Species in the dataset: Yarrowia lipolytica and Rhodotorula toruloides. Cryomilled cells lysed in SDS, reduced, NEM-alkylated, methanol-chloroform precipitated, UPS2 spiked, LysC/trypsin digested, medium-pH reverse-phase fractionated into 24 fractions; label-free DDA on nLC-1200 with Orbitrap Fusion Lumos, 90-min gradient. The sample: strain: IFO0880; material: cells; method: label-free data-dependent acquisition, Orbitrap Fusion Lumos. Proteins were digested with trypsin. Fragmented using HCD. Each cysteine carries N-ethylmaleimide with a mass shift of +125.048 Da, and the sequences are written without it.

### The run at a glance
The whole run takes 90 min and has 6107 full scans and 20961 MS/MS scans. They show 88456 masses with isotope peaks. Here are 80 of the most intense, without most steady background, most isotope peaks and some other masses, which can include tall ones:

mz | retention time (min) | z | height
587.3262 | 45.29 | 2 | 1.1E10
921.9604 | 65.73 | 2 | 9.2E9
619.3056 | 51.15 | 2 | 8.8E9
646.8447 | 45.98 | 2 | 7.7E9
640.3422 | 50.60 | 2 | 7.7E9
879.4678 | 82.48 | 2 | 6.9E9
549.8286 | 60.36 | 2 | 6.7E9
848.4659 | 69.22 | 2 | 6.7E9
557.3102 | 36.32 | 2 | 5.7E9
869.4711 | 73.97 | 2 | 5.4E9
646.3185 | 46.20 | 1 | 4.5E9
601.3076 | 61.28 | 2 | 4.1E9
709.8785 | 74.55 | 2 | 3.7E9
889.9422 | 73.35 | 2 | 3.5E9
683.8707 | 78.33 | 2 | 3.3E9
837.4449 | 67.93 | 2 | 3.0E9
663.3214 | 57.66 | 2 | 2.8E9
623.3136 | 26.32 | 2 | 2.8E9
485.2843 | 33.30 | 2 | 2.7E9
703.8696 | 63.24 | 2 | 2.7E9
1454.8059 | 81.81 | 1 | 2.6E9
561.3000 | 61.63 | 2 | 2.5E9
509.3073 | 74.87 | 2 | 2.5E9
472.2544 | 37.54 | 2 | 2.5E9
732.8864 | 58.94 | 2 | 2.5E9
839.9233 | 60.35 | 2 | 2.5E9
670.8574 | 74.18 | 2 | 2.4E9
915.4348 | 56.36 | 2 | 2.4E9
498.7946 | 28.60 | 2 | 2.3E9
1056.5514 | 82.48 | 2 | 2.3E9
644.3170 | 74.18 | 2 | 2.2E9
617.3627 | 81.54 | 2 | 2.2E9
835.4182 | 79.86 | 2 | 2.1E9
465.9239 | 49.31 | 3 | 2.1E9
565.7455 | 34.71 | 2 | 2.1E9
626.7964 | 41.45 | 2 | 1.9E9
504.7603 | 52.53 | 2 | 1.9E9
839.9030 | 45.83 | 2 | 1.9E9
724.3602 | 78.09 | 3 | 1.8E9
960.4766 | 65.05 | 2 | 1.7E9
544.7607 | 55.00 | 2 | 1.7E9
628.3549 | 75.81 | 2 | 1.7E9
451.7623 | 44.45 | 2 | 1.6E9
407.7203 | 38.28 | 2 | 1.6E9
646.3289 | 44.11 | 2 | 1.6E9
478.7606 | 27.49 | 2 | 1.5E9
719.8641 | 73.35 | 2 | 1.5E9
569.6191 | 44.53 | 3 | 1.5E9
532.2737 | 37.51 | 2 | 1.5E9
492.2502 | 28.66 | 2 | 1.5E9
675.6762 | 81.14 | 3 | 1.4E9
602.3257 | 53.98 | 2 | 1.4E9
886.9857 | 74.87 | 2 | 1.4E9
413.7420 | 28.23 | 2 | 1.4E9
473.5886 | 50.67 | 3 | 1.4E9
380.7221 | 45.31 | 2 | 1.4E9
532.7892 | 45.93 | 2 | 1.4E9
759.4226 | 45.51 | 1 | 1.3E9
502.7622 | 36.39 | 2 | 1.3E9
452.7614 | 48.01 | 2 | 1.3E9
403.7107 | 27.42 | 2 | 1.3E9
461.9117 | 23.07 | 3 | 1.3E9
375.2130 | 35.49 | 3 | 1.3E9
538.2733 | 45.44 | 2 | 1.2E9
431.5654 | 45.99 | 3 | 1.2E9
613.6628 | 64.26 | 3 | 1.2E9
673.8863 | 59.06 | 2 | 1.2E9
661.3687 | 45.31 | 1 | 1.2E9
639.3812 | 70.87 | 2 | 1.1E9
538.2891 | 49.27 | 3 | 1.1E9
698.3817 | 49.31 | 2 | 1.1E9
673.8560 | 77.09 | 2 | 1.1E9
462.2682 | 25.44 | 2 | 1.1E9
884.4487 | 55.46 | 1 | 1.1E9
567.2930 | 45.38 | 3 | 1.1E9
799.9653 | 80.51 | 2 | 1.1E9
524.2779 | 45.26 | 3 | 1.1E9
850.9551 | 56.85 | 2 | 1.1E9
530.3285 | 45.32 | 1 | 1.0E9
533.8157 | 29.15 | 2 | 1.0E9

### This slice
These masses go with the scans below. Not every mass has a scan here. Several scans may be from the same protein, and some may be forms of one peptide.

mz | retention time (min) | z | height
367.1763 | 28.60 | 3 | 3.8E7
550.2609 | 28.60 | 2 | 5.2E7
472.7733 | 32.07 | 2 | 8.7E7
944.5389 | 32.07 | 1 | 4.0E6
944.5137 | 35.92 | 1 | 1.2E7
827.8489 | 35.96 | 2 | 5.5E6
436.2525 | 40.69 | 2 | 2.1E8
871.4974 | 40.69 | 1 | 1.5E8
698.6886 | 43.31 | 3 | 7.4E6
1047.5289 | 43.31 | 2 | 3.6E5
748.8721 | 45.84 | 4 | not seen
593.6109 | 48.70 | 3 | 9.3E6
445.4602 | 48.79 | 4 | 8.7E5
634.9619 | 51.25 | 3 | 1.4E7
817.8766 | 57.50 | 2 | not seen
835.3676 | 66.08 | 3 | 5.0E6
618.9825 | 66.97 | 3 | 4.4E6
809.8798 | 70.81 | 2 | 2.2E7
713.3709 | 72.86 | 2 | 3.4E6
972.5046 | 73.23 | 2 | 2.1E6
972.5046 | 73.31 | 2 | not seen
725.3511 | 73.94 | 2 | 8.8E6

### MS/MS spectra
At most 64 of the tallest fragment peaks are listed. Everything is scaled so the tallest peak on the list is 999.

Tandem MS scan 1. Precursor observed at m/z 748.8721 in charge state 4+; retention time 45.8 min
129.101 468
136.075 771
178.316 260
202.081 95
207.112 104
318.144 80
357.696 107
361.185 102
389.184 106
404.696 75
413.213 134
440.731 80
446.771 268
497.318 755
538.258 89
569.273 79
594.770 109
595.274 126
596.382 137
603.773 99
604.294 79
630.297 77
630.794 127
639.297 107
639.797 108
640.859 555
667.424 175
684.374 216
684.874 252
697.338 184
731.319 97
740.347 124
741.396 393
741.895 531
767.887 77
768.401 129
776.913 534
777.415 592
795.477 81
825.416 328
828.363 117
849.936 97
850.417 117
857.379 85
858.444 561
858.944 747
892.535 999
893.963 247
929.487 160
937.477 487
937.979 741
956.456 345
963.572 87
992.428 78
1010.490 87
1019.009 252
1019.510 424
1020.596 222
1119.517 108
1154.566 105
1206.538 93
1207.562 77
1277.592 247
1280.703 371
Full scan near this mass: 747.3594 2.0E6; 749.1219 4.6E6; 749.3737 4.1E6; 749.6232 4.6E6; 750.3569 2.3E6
Fragment matches:
- y4, 497.318
- y5, 596.382
- y6, 667.424
- y7, 795.477
- y8, 892.535
- y8++, 446.771
- y9, 963.572
- y10, 1020.596
- y12, 1280.703
- y12++, 640.859
- y13++, 684.374
- y14++, 741.396
- y15++, 776.913
- y16++, 858.444
- y17++, 893.963
- y18++, 937.477
- y19++, 1019.009
- b7, 825.416
- b7++, 413.213
- b8, 956.456
- b9, 1119.517
- b11, 1277.592
- b11++, 639.297
- y1-H2O, 129.101
- y15-NH3++, 768.401
- y16-NH3++, 849.936
- y19-NH3++, 1010.490
- b7-NH3++, 404.696
- b10-H2O++, 594.770
- b10-NH3++, 595.274
- b11-H2O++, 630.297
- internal NS, 202.081
- internal PYG, 318.144
- immonium Y, 136.075
- b11++ isotope, 639.797
- y13++ isotope, 684.874
- y14++ isotope, 741.895
- y15++ isotope, 777.415
- y16++ isotope, 858.944
- y18++ isotope, 937.979
- y19++ isotope, 1019.510
Assignment: KPSQQQQMYSAYANSPYGAPQAVPRPK
Estimated confidence: 99%
Other possibilities: none
From: RHTO0S10e07580g1_1 (RHTO0S_10e07580g, A0A061B630)

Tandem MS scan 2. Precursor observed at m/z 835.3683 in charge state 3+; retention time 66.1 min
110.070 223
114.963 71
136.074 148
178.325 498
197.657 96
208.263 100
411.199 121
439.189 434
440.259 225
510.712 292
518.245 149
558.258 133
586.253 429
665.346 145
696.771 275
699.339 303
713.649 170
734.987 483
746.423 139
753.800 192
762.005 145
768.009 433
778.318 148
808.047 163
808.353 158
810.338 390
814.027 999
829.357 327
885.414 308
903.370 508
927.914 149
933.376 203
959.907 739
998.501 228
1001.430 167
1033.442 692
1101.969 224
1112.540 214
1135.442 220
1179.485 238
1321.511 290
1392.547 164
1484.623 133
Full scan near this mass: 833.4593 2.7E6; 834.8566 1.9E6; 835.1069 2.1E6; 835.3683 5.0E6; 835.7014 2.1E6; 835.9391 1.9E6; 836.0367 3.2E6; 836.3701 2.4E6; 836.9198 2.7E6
Fragment matches:
- y4, 518.245
- y7, 933.376
- y8++, 510.712
- y9, 1135.442
- y11, 1321.511
- y12, 1392.547
- y12++, 696.771
- y13++, 753.800
- y14++, 810.338
- y15++, 903.370
- y16++, 959.907
- y17++, 1033.442
- y18++, 1101.969
- y18+++, 734.987
- y19+++, 768.009
- b4, 439.189
- b5, 586.253
- b6, 699.339
- b7, 885.414
- b8, 998.501
- b9, 1112.540
- b20++, 1179.485
- y16-CH4SO++, 927.914
- a5, 558.258
- precursor-CH4SO+++, 814.027
- precursor-H2O+++, 829.357
- immonium H, 110.070
Assignment: SDVHFLWLNAGEDSM[Oxidation]MHNQEK
Estimated confidence: 50%
Other possibilities: SDVHFLWLNAGEDSMM[Oxidation]HNQEK, 50%
Too few site-determining ions to place the modification firmly.
From: Alpha beta-hydrolase (FGENESH: predicted gene_15.183, A0A0K3CUT2)

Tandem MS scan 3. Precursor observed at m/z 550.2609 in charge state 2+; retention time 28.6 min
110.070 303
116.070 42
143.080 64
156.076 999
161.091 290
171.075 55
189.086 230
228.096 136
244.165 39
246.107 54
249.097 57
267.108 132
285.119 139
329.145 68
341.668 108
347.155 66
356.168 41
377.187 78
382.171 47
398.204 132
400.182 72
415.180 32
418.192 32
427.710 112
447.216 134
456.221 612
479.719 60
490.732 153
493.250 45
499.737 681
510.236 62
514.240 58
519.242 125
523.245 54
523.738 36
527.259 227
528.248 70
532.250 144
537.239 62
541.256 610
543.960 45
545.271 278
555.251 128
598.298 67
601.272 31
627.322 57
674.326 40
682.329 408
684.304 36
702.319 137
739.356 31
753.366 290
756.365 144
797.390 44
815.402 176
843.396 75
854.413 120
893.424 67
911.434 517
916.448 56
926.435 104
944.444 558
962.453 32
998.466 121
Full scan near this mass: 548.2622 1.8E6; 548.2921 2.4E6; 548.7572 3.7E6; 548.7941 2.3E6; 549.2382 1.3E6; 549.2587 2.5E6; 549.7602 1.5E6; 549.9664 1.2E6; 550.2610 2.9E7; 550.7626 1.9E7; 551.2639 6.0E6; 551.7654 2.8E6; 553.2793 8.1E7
Fragment matches:
- y1, 156.076
- y2, 285.119
- y3, 398.204
- y4, 545.271
- y5, 682.329
- y5++, 341.668
- y6, 753.366
- y6++, 377.187
- y7, 854.413
- y7++, 427.710
- y8, 911.434
- y8++, 456.221
- y9, 998.466
- y9++, 499.737
- b2, 189.086
- b3, 246.107
- b4, 347.155
- b5, 418.192
- b6, 555.251
- b7, 702.319
- b8, 815.402
- b9, 944.444
- y2-H2O, 267.108
- y4-H2O, 527.259
- y8-H2O, 893.424
- y8-H2O++, 447.216
- y9-H2O++, 490.732
- b2-H2O, 171.075
- b3-H2O, 228.096
- b4-H2O, 329.145
- b5-H2O, 400.182
- b6-H2O, 537.239
- b7-H2O, 684.304
- b8-H2O, 797.390
- b9-H2O, 926.435
- a2, 161.091
- a7, 674.326
- a9, 916.448
- precursor-H2O++, 541.256
- internal AHF, 356.168
- immonium H, 110.070
Assignment: TSGTAHFLEH
Estimated confidence: 99%
Other possibilities: none
From: mitochondrial processing peptidase (FGENESH: predicted gene_11.13, A0A0K3CR23)

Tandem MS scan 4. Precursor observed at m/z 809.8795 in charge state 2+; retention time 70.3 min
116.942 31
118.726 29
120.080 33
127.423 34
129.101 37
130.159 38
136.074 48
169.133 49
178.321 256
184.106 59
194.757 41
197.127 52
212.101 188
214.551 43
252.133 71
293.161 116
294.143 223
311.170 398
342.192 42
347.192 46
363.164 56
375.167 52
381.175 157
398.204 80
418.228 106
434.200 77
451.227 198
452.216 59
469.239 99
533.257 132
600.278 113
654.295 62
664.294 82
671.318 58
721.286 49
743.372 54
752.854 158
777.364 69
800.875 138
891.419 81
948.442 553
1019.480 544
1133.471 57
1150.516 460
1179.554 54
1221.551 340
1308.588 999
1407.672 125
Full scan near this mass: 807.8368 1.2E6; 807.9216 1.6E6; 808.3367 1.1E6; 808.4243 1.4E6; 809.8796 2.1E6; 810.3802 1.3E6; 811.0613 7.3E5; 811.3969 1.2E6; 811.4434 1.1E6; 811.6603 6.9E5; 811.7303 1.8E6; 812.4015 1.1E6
Fragment matches:
- y3, 347.192
- y4, 418.228
- y5, 533.257
- y6, 664.294
- y8, 891.419
- y9, 948.442
- y10, 1019.480
- y11, 1150.516
- y12, 1221.551
- y13, 1308.588
- y14, 1407.672
- y15++, 752.854
- b2, 212.101
- b3, 311.170
- b4, 398.204
- b5, 469.239
- b6, 600.278
- b7, 671.318
- y1-H2O, 129.101
- b3-H2O, 293.161
- b3-NH3, 294.143
- b4-NH3, 381.175
- b5-H2O, 451.227
- b5-NH3, 452.216
- b7-NH3, 654.295
- a2, 184.106
- precursor-H2O++, 800.875
- internal PV-CO, 169.133
- internal PV, 197.127
Assignment: NPVSAMAGNLMDAAEK
Estimated confidence: 99%
Other possibilities: none
From: RHTO0S10e07580g1_1 (RHTO0S_10e07580g, A0A061B630)

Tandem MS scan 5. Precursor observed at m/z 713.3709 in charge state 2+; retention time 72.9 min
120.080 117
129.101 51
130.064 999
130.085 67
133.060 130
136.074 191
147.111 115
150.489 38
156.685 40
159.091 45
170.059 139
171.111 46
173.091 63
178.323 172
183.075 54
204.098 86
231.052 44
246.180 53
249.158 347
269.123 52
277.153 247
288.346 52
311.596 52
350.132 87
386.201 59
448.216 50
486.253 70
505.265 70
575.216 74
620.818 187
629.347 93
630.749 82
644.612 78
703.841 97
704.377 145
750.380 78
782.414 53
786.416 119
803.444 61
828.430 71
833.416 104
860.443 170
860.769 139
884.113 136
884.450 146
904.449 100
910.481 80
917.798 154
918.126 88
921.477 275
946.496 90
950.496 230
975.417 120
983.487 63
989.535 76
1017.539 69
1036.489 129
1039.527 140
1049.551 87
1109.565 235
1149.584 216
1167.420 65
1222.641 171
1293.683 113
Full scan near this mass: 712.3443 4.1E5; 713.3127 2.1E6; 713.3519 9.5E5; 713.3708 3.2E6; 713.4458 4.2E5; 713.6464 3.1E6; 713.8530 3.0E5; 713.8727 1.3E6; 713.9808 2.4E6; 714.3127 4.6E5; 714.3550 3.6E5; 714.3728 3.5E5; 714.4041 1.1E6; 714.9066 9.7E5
Fragment matches:
- y1, 133.060
- y2, 204.098
- y9, 921.477
- y10, 1036.489
- y11, 1149.584
- b2, 277.153
- b4, 505.265
- b10, 1109.565
- b11, 1222.641
- b12, 1293.683
- y9-NH3, 904.449
- a2, 249.158
- immonium Y, 136.074
Assignment: IYLDPAHLGEIAN
Estimated confidence: 99%
Other possibilities: none
From: 60S ribosomal protein l19 (Rt10032_c01g0106, A0A511K6X1)

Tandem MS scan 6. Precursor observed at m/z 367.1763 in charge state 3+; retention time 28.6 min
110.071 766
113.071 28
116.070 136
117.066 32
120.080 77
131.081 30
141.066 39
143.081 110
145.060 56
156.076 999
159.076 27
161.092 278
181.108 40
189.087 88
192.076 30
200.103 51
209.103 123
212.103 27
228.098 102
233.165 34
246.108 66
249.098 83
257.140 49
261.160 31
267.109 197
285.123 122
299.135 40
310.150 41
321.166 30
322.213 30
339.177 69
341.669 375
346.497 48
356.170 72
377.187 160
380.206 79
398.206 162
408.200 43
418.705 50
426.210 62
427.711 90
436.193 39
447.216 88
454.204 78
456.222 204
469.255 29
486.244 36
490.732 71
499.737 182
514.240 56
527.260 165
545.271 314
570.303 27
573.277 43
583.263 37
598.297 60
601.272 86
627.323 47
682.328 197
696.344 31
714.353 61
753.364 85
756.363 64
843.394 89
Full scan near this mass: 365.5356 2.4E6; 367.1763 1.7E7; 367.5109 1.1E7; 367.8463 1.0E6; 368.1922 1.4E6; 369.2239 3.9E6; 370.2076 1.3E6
Same neutral mass as scan 3, at another charge and at about the same time. Recurring here: that scan's y4, y5, y5++, y6, y6++, y7++, y8++ and y9++.
Fragment matches:
- y1, 156.076
- y3, 398.206
- y4, 545.271
- y5, 682.328
- y5++, 341.669
- y6, 753.364
- y6++, 377.187
- y7++, 427.711
- y8++, 456.222
- y9++, 499.737
- b2, 189.087
- b3, 246.108
- y2-H2O, 267.109
- y4-H2O, 527.260
- y7-H2O++, 418.705
- y8-H2O++, 447.216
- y9-H2O++, 490.732
- b3-H2O, 228.098
- a2, 161.092
- internal SG-CO, 117.066
- internal GT-CO, 131.081
- internal GT-H2O, 141.066
- internal SG, 145.060
- internal GT, 159.076
- internal AH-CO, 181.108
- internal AH, 209.103
- internal FL-CO, 233.165
- internal FL, 261.160
- internal TAH, 310.150
- internal AHF, 356.170
- internal AHFL, 469.255
- immonium H, 110.071
- immonium F, 120.080
Assignment: TSGTAHFLEH
Estimated confidence: 99%
Other possibilities: none
From: mitochondrial processing peptidase (FGENESH: predicted gene_11.13, A0A0K3CR23)

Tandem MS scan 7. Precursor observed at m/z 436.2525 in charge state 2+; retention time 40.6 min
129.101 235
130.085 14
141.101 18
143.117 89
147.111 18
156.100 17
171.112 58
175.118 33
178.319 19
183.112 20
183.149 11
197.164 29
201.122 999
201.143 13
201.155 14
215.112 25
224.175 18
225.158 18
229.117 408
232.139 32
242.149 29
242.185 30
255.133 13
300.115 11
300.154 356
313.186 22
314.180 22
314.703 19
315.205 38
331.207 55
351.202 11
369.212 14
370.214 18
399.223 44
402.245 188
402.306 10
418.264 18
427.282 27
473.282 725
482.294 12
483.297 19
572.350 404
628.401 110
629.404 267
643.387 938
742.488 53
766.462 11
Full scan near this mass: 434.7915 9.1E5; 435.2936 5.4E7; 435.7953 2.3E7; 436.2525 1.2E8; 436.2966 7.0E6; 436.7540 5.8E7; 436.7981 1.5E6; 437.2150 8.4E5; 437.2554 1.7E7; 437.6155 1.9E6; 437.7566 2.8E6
Fragment matches:
- y1, 175.118
- y2, 232.139
- y3, 331.207
- y4, 402.245
- y5, 473.282
- y6, 572.350
- y7, 643.387
- b2, 229.117
- b3, 300.154
- b4, 399.223
- y2-NH3, 215.112
- y3-NH3, 314.180
- a2, 201.122
- internal AV-CO, 143.117
- internal AV, 171.112
- internal AVA, 242.149
- internal AVAA, 313.186
Assignment: DIAVAAVGR
Estimated confidence: 99%
Other possibilities: none
From: mitochondrial processing peptidase (FGENESH: predicted gene_11.13, A0A0K3CR23)

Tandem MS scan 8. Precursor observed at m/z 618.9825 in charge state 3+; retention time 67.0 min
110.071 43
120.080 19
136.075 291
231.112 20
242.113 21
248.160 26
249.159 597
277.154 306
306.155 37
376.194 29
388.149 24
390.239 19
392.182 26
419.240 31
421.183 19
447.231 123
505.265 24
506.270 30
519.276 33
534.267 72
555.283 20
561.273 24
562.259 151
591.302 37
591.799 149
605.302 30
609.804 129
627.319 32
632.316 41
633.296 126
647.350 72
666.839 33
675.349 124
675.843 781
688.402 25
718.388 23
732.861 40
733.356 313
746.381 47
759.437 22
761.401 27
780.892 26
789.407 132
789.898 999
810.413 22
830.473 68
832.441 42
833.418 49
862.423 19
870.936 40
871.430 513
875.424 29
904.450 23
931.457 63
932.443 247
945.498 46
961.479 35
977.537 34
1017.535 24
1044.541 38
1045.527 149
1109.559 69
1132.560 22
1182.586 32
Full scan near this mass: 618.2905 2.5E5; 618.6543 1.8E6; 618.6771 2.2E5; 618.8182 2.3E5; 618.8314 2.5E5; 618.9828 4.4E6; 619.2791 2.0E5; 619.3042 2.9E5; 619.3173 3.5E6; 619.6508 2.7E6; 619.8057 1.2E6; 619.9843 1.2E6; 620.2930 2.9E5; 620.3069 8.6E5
Against scan 5, this peptide measures about 429.20 Da heavier. Shared peaks include scan 5's b2, b4 and b10. Moved by the same mass: scan 5's y1 to 562.259 (y5 here), y2 to 633.296 (y6 here).
Fragment matches:
- y3, 376.194
- y4, 447.231
- y5, 562.259
- y6, 633.296
- y7, 746.381
- y8, 875.424
- y9, 932.443
- y10, 1045.527
- y11, 1182.586
- y11++, 591.799
- y12++, 627.319
- y13++, 675.843
- y14++, 733.356
- y15++, 789.898
- y16++, 871.430
- b2, 277.154
- b3, 390.239
- b4, 505.265
- b7, 810.413
- b10, 1109.559
- b10++, 555.283
- b12++, 647.350
- y13-H2O++, 666.839
- y15-H2O++, 780.892
- y16-H2O++, 862.423
- a2, 249.159
- internal PAH, 306.155
- internal N[Deamidated]ANS, 388.149
- internal YLD, 392.182
- internal PAHL, 419.240
- internal DPAH, 421.183
- internal PAHLGE, 605.302
- immonium H, 110.071
- immonium Y, 136.075
Assignment: IYLDPAHLGEIAN[Deamidated]ANSR
Estimated confidence: 99%
Other possibilities: none
From: 60S ribosomal protein l19 (Rt10032_c01g0106, A0A511K6X1)

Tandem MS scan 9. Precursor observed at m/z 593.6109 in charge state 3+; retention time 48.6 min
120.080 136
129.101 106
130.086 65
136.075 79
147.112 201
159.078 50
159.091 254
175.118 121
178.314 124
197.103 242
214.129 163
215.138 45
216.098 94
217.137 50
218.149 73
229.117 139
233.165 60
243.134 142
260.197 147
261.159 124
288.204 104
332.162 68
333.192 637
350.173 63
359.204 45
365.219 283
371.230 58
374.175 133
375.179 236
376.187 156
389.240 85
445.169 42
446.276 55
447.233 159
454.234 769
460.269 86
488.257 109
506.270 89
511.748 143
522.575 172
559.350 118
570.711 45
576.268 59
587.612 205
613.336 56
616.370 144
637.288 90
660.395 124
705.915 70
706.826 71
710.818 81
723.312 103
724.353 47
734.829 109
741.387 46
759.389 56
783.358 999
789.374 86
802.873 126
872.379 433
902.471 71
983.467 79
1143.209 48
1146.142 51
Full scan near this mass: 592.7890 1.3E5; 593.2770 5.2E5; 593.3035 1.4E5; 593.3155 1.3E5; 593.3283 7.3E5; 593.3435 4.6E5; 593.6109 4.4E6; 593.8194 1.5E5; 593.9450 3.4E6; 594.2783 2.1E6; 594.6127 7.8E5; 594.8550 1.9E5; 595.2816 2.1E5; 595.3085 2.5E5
Fragment matches:
- y1, 175.118
- y3, 359.204
- y4, 506.270
- y7++, 454.234
- y8++, 511.748
- y9++, 576.268
- y11++, 734.829
- y12++, 783.358
- y12+++, 522.575
- b2, 214.129
- b7, 872.379
- b10++, 637.288
- b11++, 710.818
- b13++, 802.873
- y4-H2O, 488.257
- y6-NH3, 759.389
- b2-NH3, 197.103
- precursor-H2O+++, 587.612
- internal FPS, 332.162
- immonium F, 120.080
- immonium W, 159.091
Assignment: GRPWMEDMNRFPSR
Estimated confidence: 99%
Other possibilities: none
From: Mitochondrial escape protein 2 (FGENESH: predicted gene_4.71, A0A0K3C9K6)

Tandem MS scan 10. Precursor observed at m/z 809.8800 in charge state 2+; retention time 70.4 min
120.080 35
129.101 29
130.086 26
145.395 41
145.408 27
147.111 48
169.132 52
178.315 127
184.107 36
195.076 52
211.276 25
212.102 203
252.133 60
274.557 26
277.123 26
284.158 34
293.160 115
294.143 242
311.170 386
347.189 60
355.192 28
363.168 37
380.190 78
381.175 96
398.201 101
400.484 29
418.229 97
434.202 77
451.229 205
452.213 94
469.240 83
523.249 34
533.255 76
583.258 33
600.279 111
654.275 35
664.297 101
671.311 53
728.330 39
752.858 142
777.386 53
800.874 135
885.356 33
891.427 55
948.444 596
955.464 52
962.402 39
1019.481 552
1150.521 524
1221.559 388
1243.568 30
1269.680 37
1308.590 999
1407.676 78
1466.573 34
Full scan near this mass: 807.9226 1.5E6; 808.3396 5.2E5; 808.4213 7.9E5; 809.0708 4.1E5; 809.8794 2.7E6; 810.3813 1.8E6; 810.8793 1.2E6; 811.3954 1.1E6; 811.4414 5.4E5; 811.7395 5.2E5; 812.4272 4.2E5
Same precursor as scan 4 and at about the same time. The peaks in common include scan 4's y6, y8, y9, y10, y11, y12, y13 and y15++.
Fragment matches:
- y1, 147.111
- y3, 347.189
- y4, 418.229
- y5, 533.255
- y6, 664.297
- y7, 777.386
- y8, 891.427
- y9, 948.444
- y10, 1019.481
- y11, 1150.521
- y12, 1221.559
- y13, 1308.590
- y15++, 752.858
- b2, 212.102
- b3, 311.170
- b4, 398.201
- b5, 469.240
- b6, 600.279
- b7, 671.311
- b8, 728.330
- b10, 955.464
- y1-H2O, 129.101
- y1-NH3, 130.086
- b2-NH3, 195.076
- b3-H2O, 293.160
- b3-NH3, 294.143
- b4-H2O, 380.190
- b4-NH3, 381.175
- b5-H2O, 451.229
- b5-NH3, 452.213
- b6-NH3, 583.258
- a2, 184.107
- precursor-H2O++, 800.874
- internal PVS, 284.158
Assignment: NPVSAMAGNLMDAAEK
Estimated confidence: 99%
Other possibilities: none
From: RHTO0S10e07580g1_1 (RHTO0S_10e07580g, A0A061B630)

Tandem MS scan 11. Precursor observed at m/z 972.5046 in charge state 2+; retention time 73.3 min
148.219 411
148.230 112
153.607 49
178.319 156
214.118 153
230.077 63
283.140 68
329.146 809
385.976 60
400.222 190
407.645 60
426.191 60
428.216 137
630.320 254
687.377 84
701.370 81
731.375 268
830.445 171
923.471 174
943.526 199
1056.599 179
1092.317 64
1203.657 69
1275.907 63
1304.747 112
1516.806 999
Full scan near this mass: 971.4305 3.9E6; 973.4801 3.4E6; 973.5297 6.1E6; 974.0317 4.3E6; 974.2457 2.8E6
Fragment matches:
- y7, 630.320
- y8, 731.375
- y9, 830.445
- y10, 943.526
- y11, 1056.599
- y12, 1203.657
- y13, 1304.747
- y15, 1516.806
- b2, 214.118
- b3, 329.146
- b4, 428.216
- y14-H2O++, 701.370
- a4, 400.222
- internal ND, 230.077
- internal GPQ, 283.140
- internal PDTFII, 687.377
Assignment: VNDVPDTFIIVTGPQGSGK
Estimated confidence: 99%
Other possibilities: none
From: Mitochondrial escape protein 2 (FGENESH: predicted gene_4.71, A0A0K3C9K6)

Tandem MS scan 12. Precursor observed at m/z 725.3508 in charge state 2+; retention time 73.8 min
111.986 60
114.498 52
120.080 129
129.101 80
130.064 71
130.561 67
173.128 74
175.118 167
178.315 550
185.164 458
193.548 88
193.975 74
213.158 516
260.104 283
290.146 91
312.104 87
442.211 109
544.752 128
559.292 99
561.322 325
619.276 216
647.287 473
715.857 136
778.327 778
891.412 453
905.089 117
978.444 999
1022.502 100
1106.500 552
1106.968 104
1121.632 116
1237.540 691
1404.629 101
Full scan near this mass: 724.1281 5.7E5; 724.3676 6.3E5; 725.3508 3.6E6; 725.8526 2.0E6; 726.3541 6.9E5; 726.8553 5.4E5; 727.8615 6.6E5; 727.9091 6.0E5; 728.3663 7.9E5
Fragment matches:
- y1, 175.118
- y2, 290.146
- y5, 647.287
- y6, 778.327
- y7, 891.412
- y8, 978.444
- y9, 1106.500
- y10, 1237.540
- y10++, 619.276
- b2, 213.158
- b5, 559.292
- y9-H2O++, 544.752
- a2, 185.164
- internal MQ, 260.104
Assignment: LVMQSIMGNWDR
Estimated confidence: 99%
Other possibilities: none
From: mitochondrial processing peptidase (FGENESH: predicted gene_11.13, A0A0K3CR23)

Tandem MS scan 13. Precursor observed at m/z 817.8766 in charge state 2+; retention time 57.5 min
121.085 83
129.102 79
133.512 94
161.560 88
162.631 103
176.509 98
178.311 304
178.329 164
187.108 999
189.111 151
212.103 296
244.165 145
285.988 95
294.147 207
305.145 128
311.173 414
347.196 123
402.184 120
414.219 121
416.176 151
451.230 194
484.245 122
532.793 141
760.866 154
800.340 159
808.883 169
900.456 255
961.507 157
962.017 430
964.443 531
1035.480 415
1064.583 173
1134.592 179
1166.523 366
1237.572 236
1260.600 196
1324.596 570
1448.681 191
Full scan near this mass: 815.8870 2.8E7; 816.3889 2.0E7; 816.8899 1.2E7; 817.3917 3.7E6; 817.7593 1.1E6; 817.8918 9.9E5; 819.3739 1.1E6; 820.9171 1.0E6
Relative to scan 10, the neutral mass is about 15.99 Da heavier. The peaks in common include scan 10's b2, b3 and y3. Shifted by that mass: scan 10's y9 to 964.443, y10 to 1035.480, y11 to 1166.523, y12 to 1237.572, y13 to 1324.596.
Fragment matches:
- y3, 347.196
- y9, 964.443
- y10, 1035.480
- y11, 1166.523
- y12, 1237.572
- y13, 1324.596
- y15++, 760.866
- b2, 212.103
- b3, 311.173
- y1-H2O, 129.102
- y13-CH4SO, 1260.600
- b3-NH3, 294.147
- b5-H2O, 451.230
- precursor-H2O++, 808.883
- internal VS, 187.108
Assignment: NPVSAMAGNLM[Oxidation]DAAEK
Estimated confidence: 99%
Other possibilities: none
From: RHTO0S10e07580g1_1 (RHTO0S_10e07580g, A0A061B630)

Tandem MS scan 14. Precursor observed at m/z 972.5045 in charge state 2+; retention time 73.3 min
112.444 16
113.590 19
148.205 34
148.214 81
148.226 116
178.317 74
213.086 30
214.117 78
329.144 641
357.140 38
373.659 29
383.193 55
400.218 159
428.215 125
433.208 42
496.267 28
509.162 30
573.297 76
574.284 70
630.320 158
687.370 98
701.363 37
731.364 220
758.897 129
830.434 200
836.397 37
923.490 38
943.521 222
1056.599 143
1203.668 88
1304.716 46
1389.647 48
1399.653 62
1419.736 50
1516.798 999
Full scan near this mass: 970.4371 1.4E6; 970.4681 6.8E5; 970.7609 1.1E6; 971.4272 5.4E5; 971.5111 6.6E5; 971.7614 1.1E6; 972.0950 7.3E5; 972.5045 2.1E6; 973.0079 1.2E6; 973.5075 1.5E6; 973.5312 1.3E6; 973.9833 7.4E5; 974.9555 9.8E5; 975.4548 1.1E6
Same precursor as scan 11 and at about the same time. The peaks in common include scan 11's b4, y7, y8, y9, y10, y11, y12 and y15.
Fragment matches:
- y6, 573.297
- y7, 630.320
- y8, 731.364
- y9, 830.434
- y10, 943.521
- y11, 1056.599
- y12, 1203.668
- y13, 1304.716
- y14, 1419.736
- y15, 1516.798
- y15++, 758.897
- b2, 214.117
- b3, 329.144
- b4, 428.215
- y14-H2O++, 701.363
- a4, 400.218
- internal PD, 213.086
- internal PDTFI, 574.284
- internal PDTFII, 687.370
Assignment: VNDVPDTFIIVTGPQGSGK
Estimated confidence: 99%
Other possibilities: none
From: Mitochondrial escape protein 2 (FGENESH: predicted gene_4.71, A0A0K3C9K6)

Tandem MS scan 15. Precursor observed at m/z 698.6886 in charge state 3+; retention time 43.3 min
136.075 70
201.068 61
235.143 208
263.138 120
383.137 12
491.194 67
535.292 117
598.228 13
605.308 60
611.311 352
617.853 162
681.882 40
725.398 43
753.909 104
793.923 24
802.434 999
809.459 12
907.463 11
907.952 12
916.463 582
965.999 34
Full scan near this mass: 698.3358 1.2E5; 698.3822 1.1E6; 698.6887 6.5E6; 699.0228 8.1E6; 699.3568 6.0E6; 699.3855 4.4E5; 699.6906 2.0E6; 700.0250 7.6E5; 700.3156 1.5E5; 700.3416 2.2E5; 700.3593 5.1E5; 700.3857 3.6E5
Fragment matches:
- y7, 809.459
- y11++, 617.853
- y12++, 681.882
- y13++, 725.398
- y14++, 753.909
- y15++, 802.434
- y15+++, 535.292
- y16++, 916.463
- y16+++, 611.311
- y17++, 965.999
- b2, 263.138
- b3, 491.194
- y15-NH3++, 793.923
- y16-H2O++, 907.463
- y16-NH3++, 907.952
- a2, 235.143
- internal CPG, 383.137
- immonium Y, 136.075
Assignment: YVCPGSQPATRPIQAPQR
Estimated confidence: 90%
Other possibilities: none
From: RHTO0S10e07580g1_1 (RHTO0S_10e07580g, A0A061B630)

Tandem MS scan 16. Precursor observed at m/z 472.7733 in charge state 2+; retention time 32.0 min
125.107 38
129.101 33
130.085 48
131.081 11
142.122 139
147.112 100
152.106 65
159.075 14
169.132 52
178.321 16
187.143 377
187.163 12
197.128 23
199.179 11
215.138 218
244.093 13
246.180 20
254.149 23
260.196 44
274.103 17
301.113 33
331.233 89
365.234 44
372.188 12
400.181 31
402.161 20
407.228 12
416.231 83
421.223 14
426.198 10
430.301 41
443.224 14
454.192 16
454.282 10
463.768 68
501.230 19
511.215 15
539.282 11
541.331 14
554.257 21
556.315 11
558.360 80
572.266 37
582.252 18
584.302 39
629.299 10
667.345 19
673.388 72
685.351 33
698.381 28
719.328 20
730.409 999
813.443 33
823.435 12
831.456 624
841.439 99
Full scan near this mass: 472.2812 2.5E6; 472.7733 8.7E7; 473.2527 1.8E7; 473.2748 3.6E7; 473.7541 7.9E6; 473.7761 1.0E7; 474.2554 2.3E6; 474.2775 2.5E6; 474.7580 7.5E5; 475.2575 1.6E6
Fragment matches:
- y1, 147.112
- y2, 260.196
- y3, 331.233
- y4, 430.301
- y5, 558.360
- y6, 673.388
- y7, 730.409
- y8, 831.456
- y8++, 416.231
- b2, 215.138
- b7, 685.351
- y1-H2O, 129.101
- y1-NH3, 130.085
- y5-NH3, 541.331
- y8-H2O, 813.443
- y8-H2O++, 407.228
- b2-H2O, 197.128
- b3-H2O, 254.149
- b7-H2O, 667.345
- a2, 187.143
- precursor-H2O++, 463.768
- internal TG-CO, 131.081
- internal TG, 159.075
- internal DQ, 244.093
- internal TGD, 274.103
- internal GDQ, 301.113
- internal GDQV, 400.181
- internal TGDQ, 402.161
Assignment: LTGDQVAIK
Estimated confidence: 99%
Other possibilities: none
From: Mitogen-activated protein kinase (AAT19DRAFT_15052, A0A2T0A9Q7)

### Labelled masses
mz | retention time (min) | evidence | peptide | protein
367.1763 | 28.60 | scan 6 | TSGTAHFLEH | mitochondrial processing peptidase (A0A0K3CR23)
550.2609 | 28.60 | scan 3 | TSGTAHFLEH | mitochondrial processing peptidase (A0A0K3CR23)
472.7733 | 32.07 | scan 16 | LTGDQVAIK | Mitogen-activated protein kinase (A0A2T0A9Q7)
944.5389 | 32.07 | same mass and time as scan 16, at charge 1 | LTGDQVAIK | Mitogen-activated protein kinase (A0A2T0A9Q7)
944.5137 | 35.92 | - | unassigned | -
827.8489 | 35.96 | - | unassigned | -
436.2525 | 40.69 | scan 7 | DIAVAAVGR | mitochondrial processing peptidase (A0A0K3CR23)
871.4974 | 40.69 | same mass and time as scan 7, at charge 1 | DIAVAAVGR | mitochondrial processing peptidase (A0A0K3CR23)
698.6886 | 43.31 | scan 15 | YVCPGSQPATRPIQAPQR | RHTO0S10e07580g1_1 (A0A061B630)
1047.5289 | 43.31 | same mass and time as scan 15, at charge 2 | YVCPGSQPATRPIQAPQR | RHTO0S10e07580g1_1 (A0A061B630)
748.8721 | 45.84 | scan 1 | KPSQQQQMYSAYANSPYGAPQAVPRPK | RHTO0S10e07580g1_1 (A0A061B630)
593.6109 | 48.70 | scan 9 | GRPWMEDMNRFPSR | Mitochondrial escape protein 2 (A0A0K3C9K6)
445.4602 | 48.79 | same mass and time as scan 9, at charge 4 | GRPWMEDMNRFPSR | Mitochondrial escape protein 2 (A0A0K3C9K6)
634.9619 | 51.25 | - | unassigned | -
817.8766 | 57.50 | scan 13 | NPVSAMAGNLM[Oxidation]DAAEK | RHTO0S10e07580g1_1 (A0A061B630)
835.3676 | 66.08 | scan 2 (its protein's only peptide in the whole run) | SDVHFLWLNAGEDSM[Oxidation]MHNQEK (site uncertain) | Alpha beta-hydrolase (A0A0K3CUT2) (rests on one peptide)
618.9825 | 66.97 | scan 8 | IYLDPAHLGEIAN[Deamidated]ANSR | 60S ribosomal protein l19 (A0A511K6X1)
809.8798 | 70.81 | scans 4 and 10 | NPVSAMAGNLMDAAEK | RHTO0S10e07580g1_1 (A0A061B630)
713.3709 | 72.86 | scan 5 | IYLDPAHLGEIAN | 60S ribosomal protein l19 (A0A511K6X1)
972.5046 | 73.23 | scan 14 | VNDVPDTFIIVTGPQGSGK | Mitochondrial escape protein 2 (A0A0K3C9K6)
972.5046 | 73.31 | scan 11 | VNDVPDTFIIVTGPQGSGK | Mitochondrial escape protein 2 (A0A0K3C9K6)
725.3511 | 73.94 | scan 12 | LVMQSIMGNWDR | mitochondrial processing peptidase (A0A0K3CR23)

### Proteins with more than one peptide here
- Scans 1, 4, 10, 13 and 15: 3 peptides of RHTO0S10e07580g1_1 (RHTO0S_10e07580g, A0A061B630). These scans cover residues 599-614, 880-906 and 1037-1054 of its 1136 residues.
- Scans 3, 6, 7 and 12: 3 peptides of mitochondrial processing peptidase (FGENESH: predicted gene_11.13, A0A0K3CR23). These scans cover residues 69-78, 291-302 and 440-448 of its 467 residues.
- Scans 5 and 8: 2 peptides of 60S ribosomal protein l19 (Rt10032_c01g0106, A0A511K6X1). These scans cover residues 22-38 of its 202 residues.
- Scans 9, 11 and 14: 2 peptides of Mitochondrial escape protein 2 (FGENESH: predicted gene_4.71, A0A0K3C9K6). These scans cover residues 1546-1559 and 1744-1762 of its 2286 residues.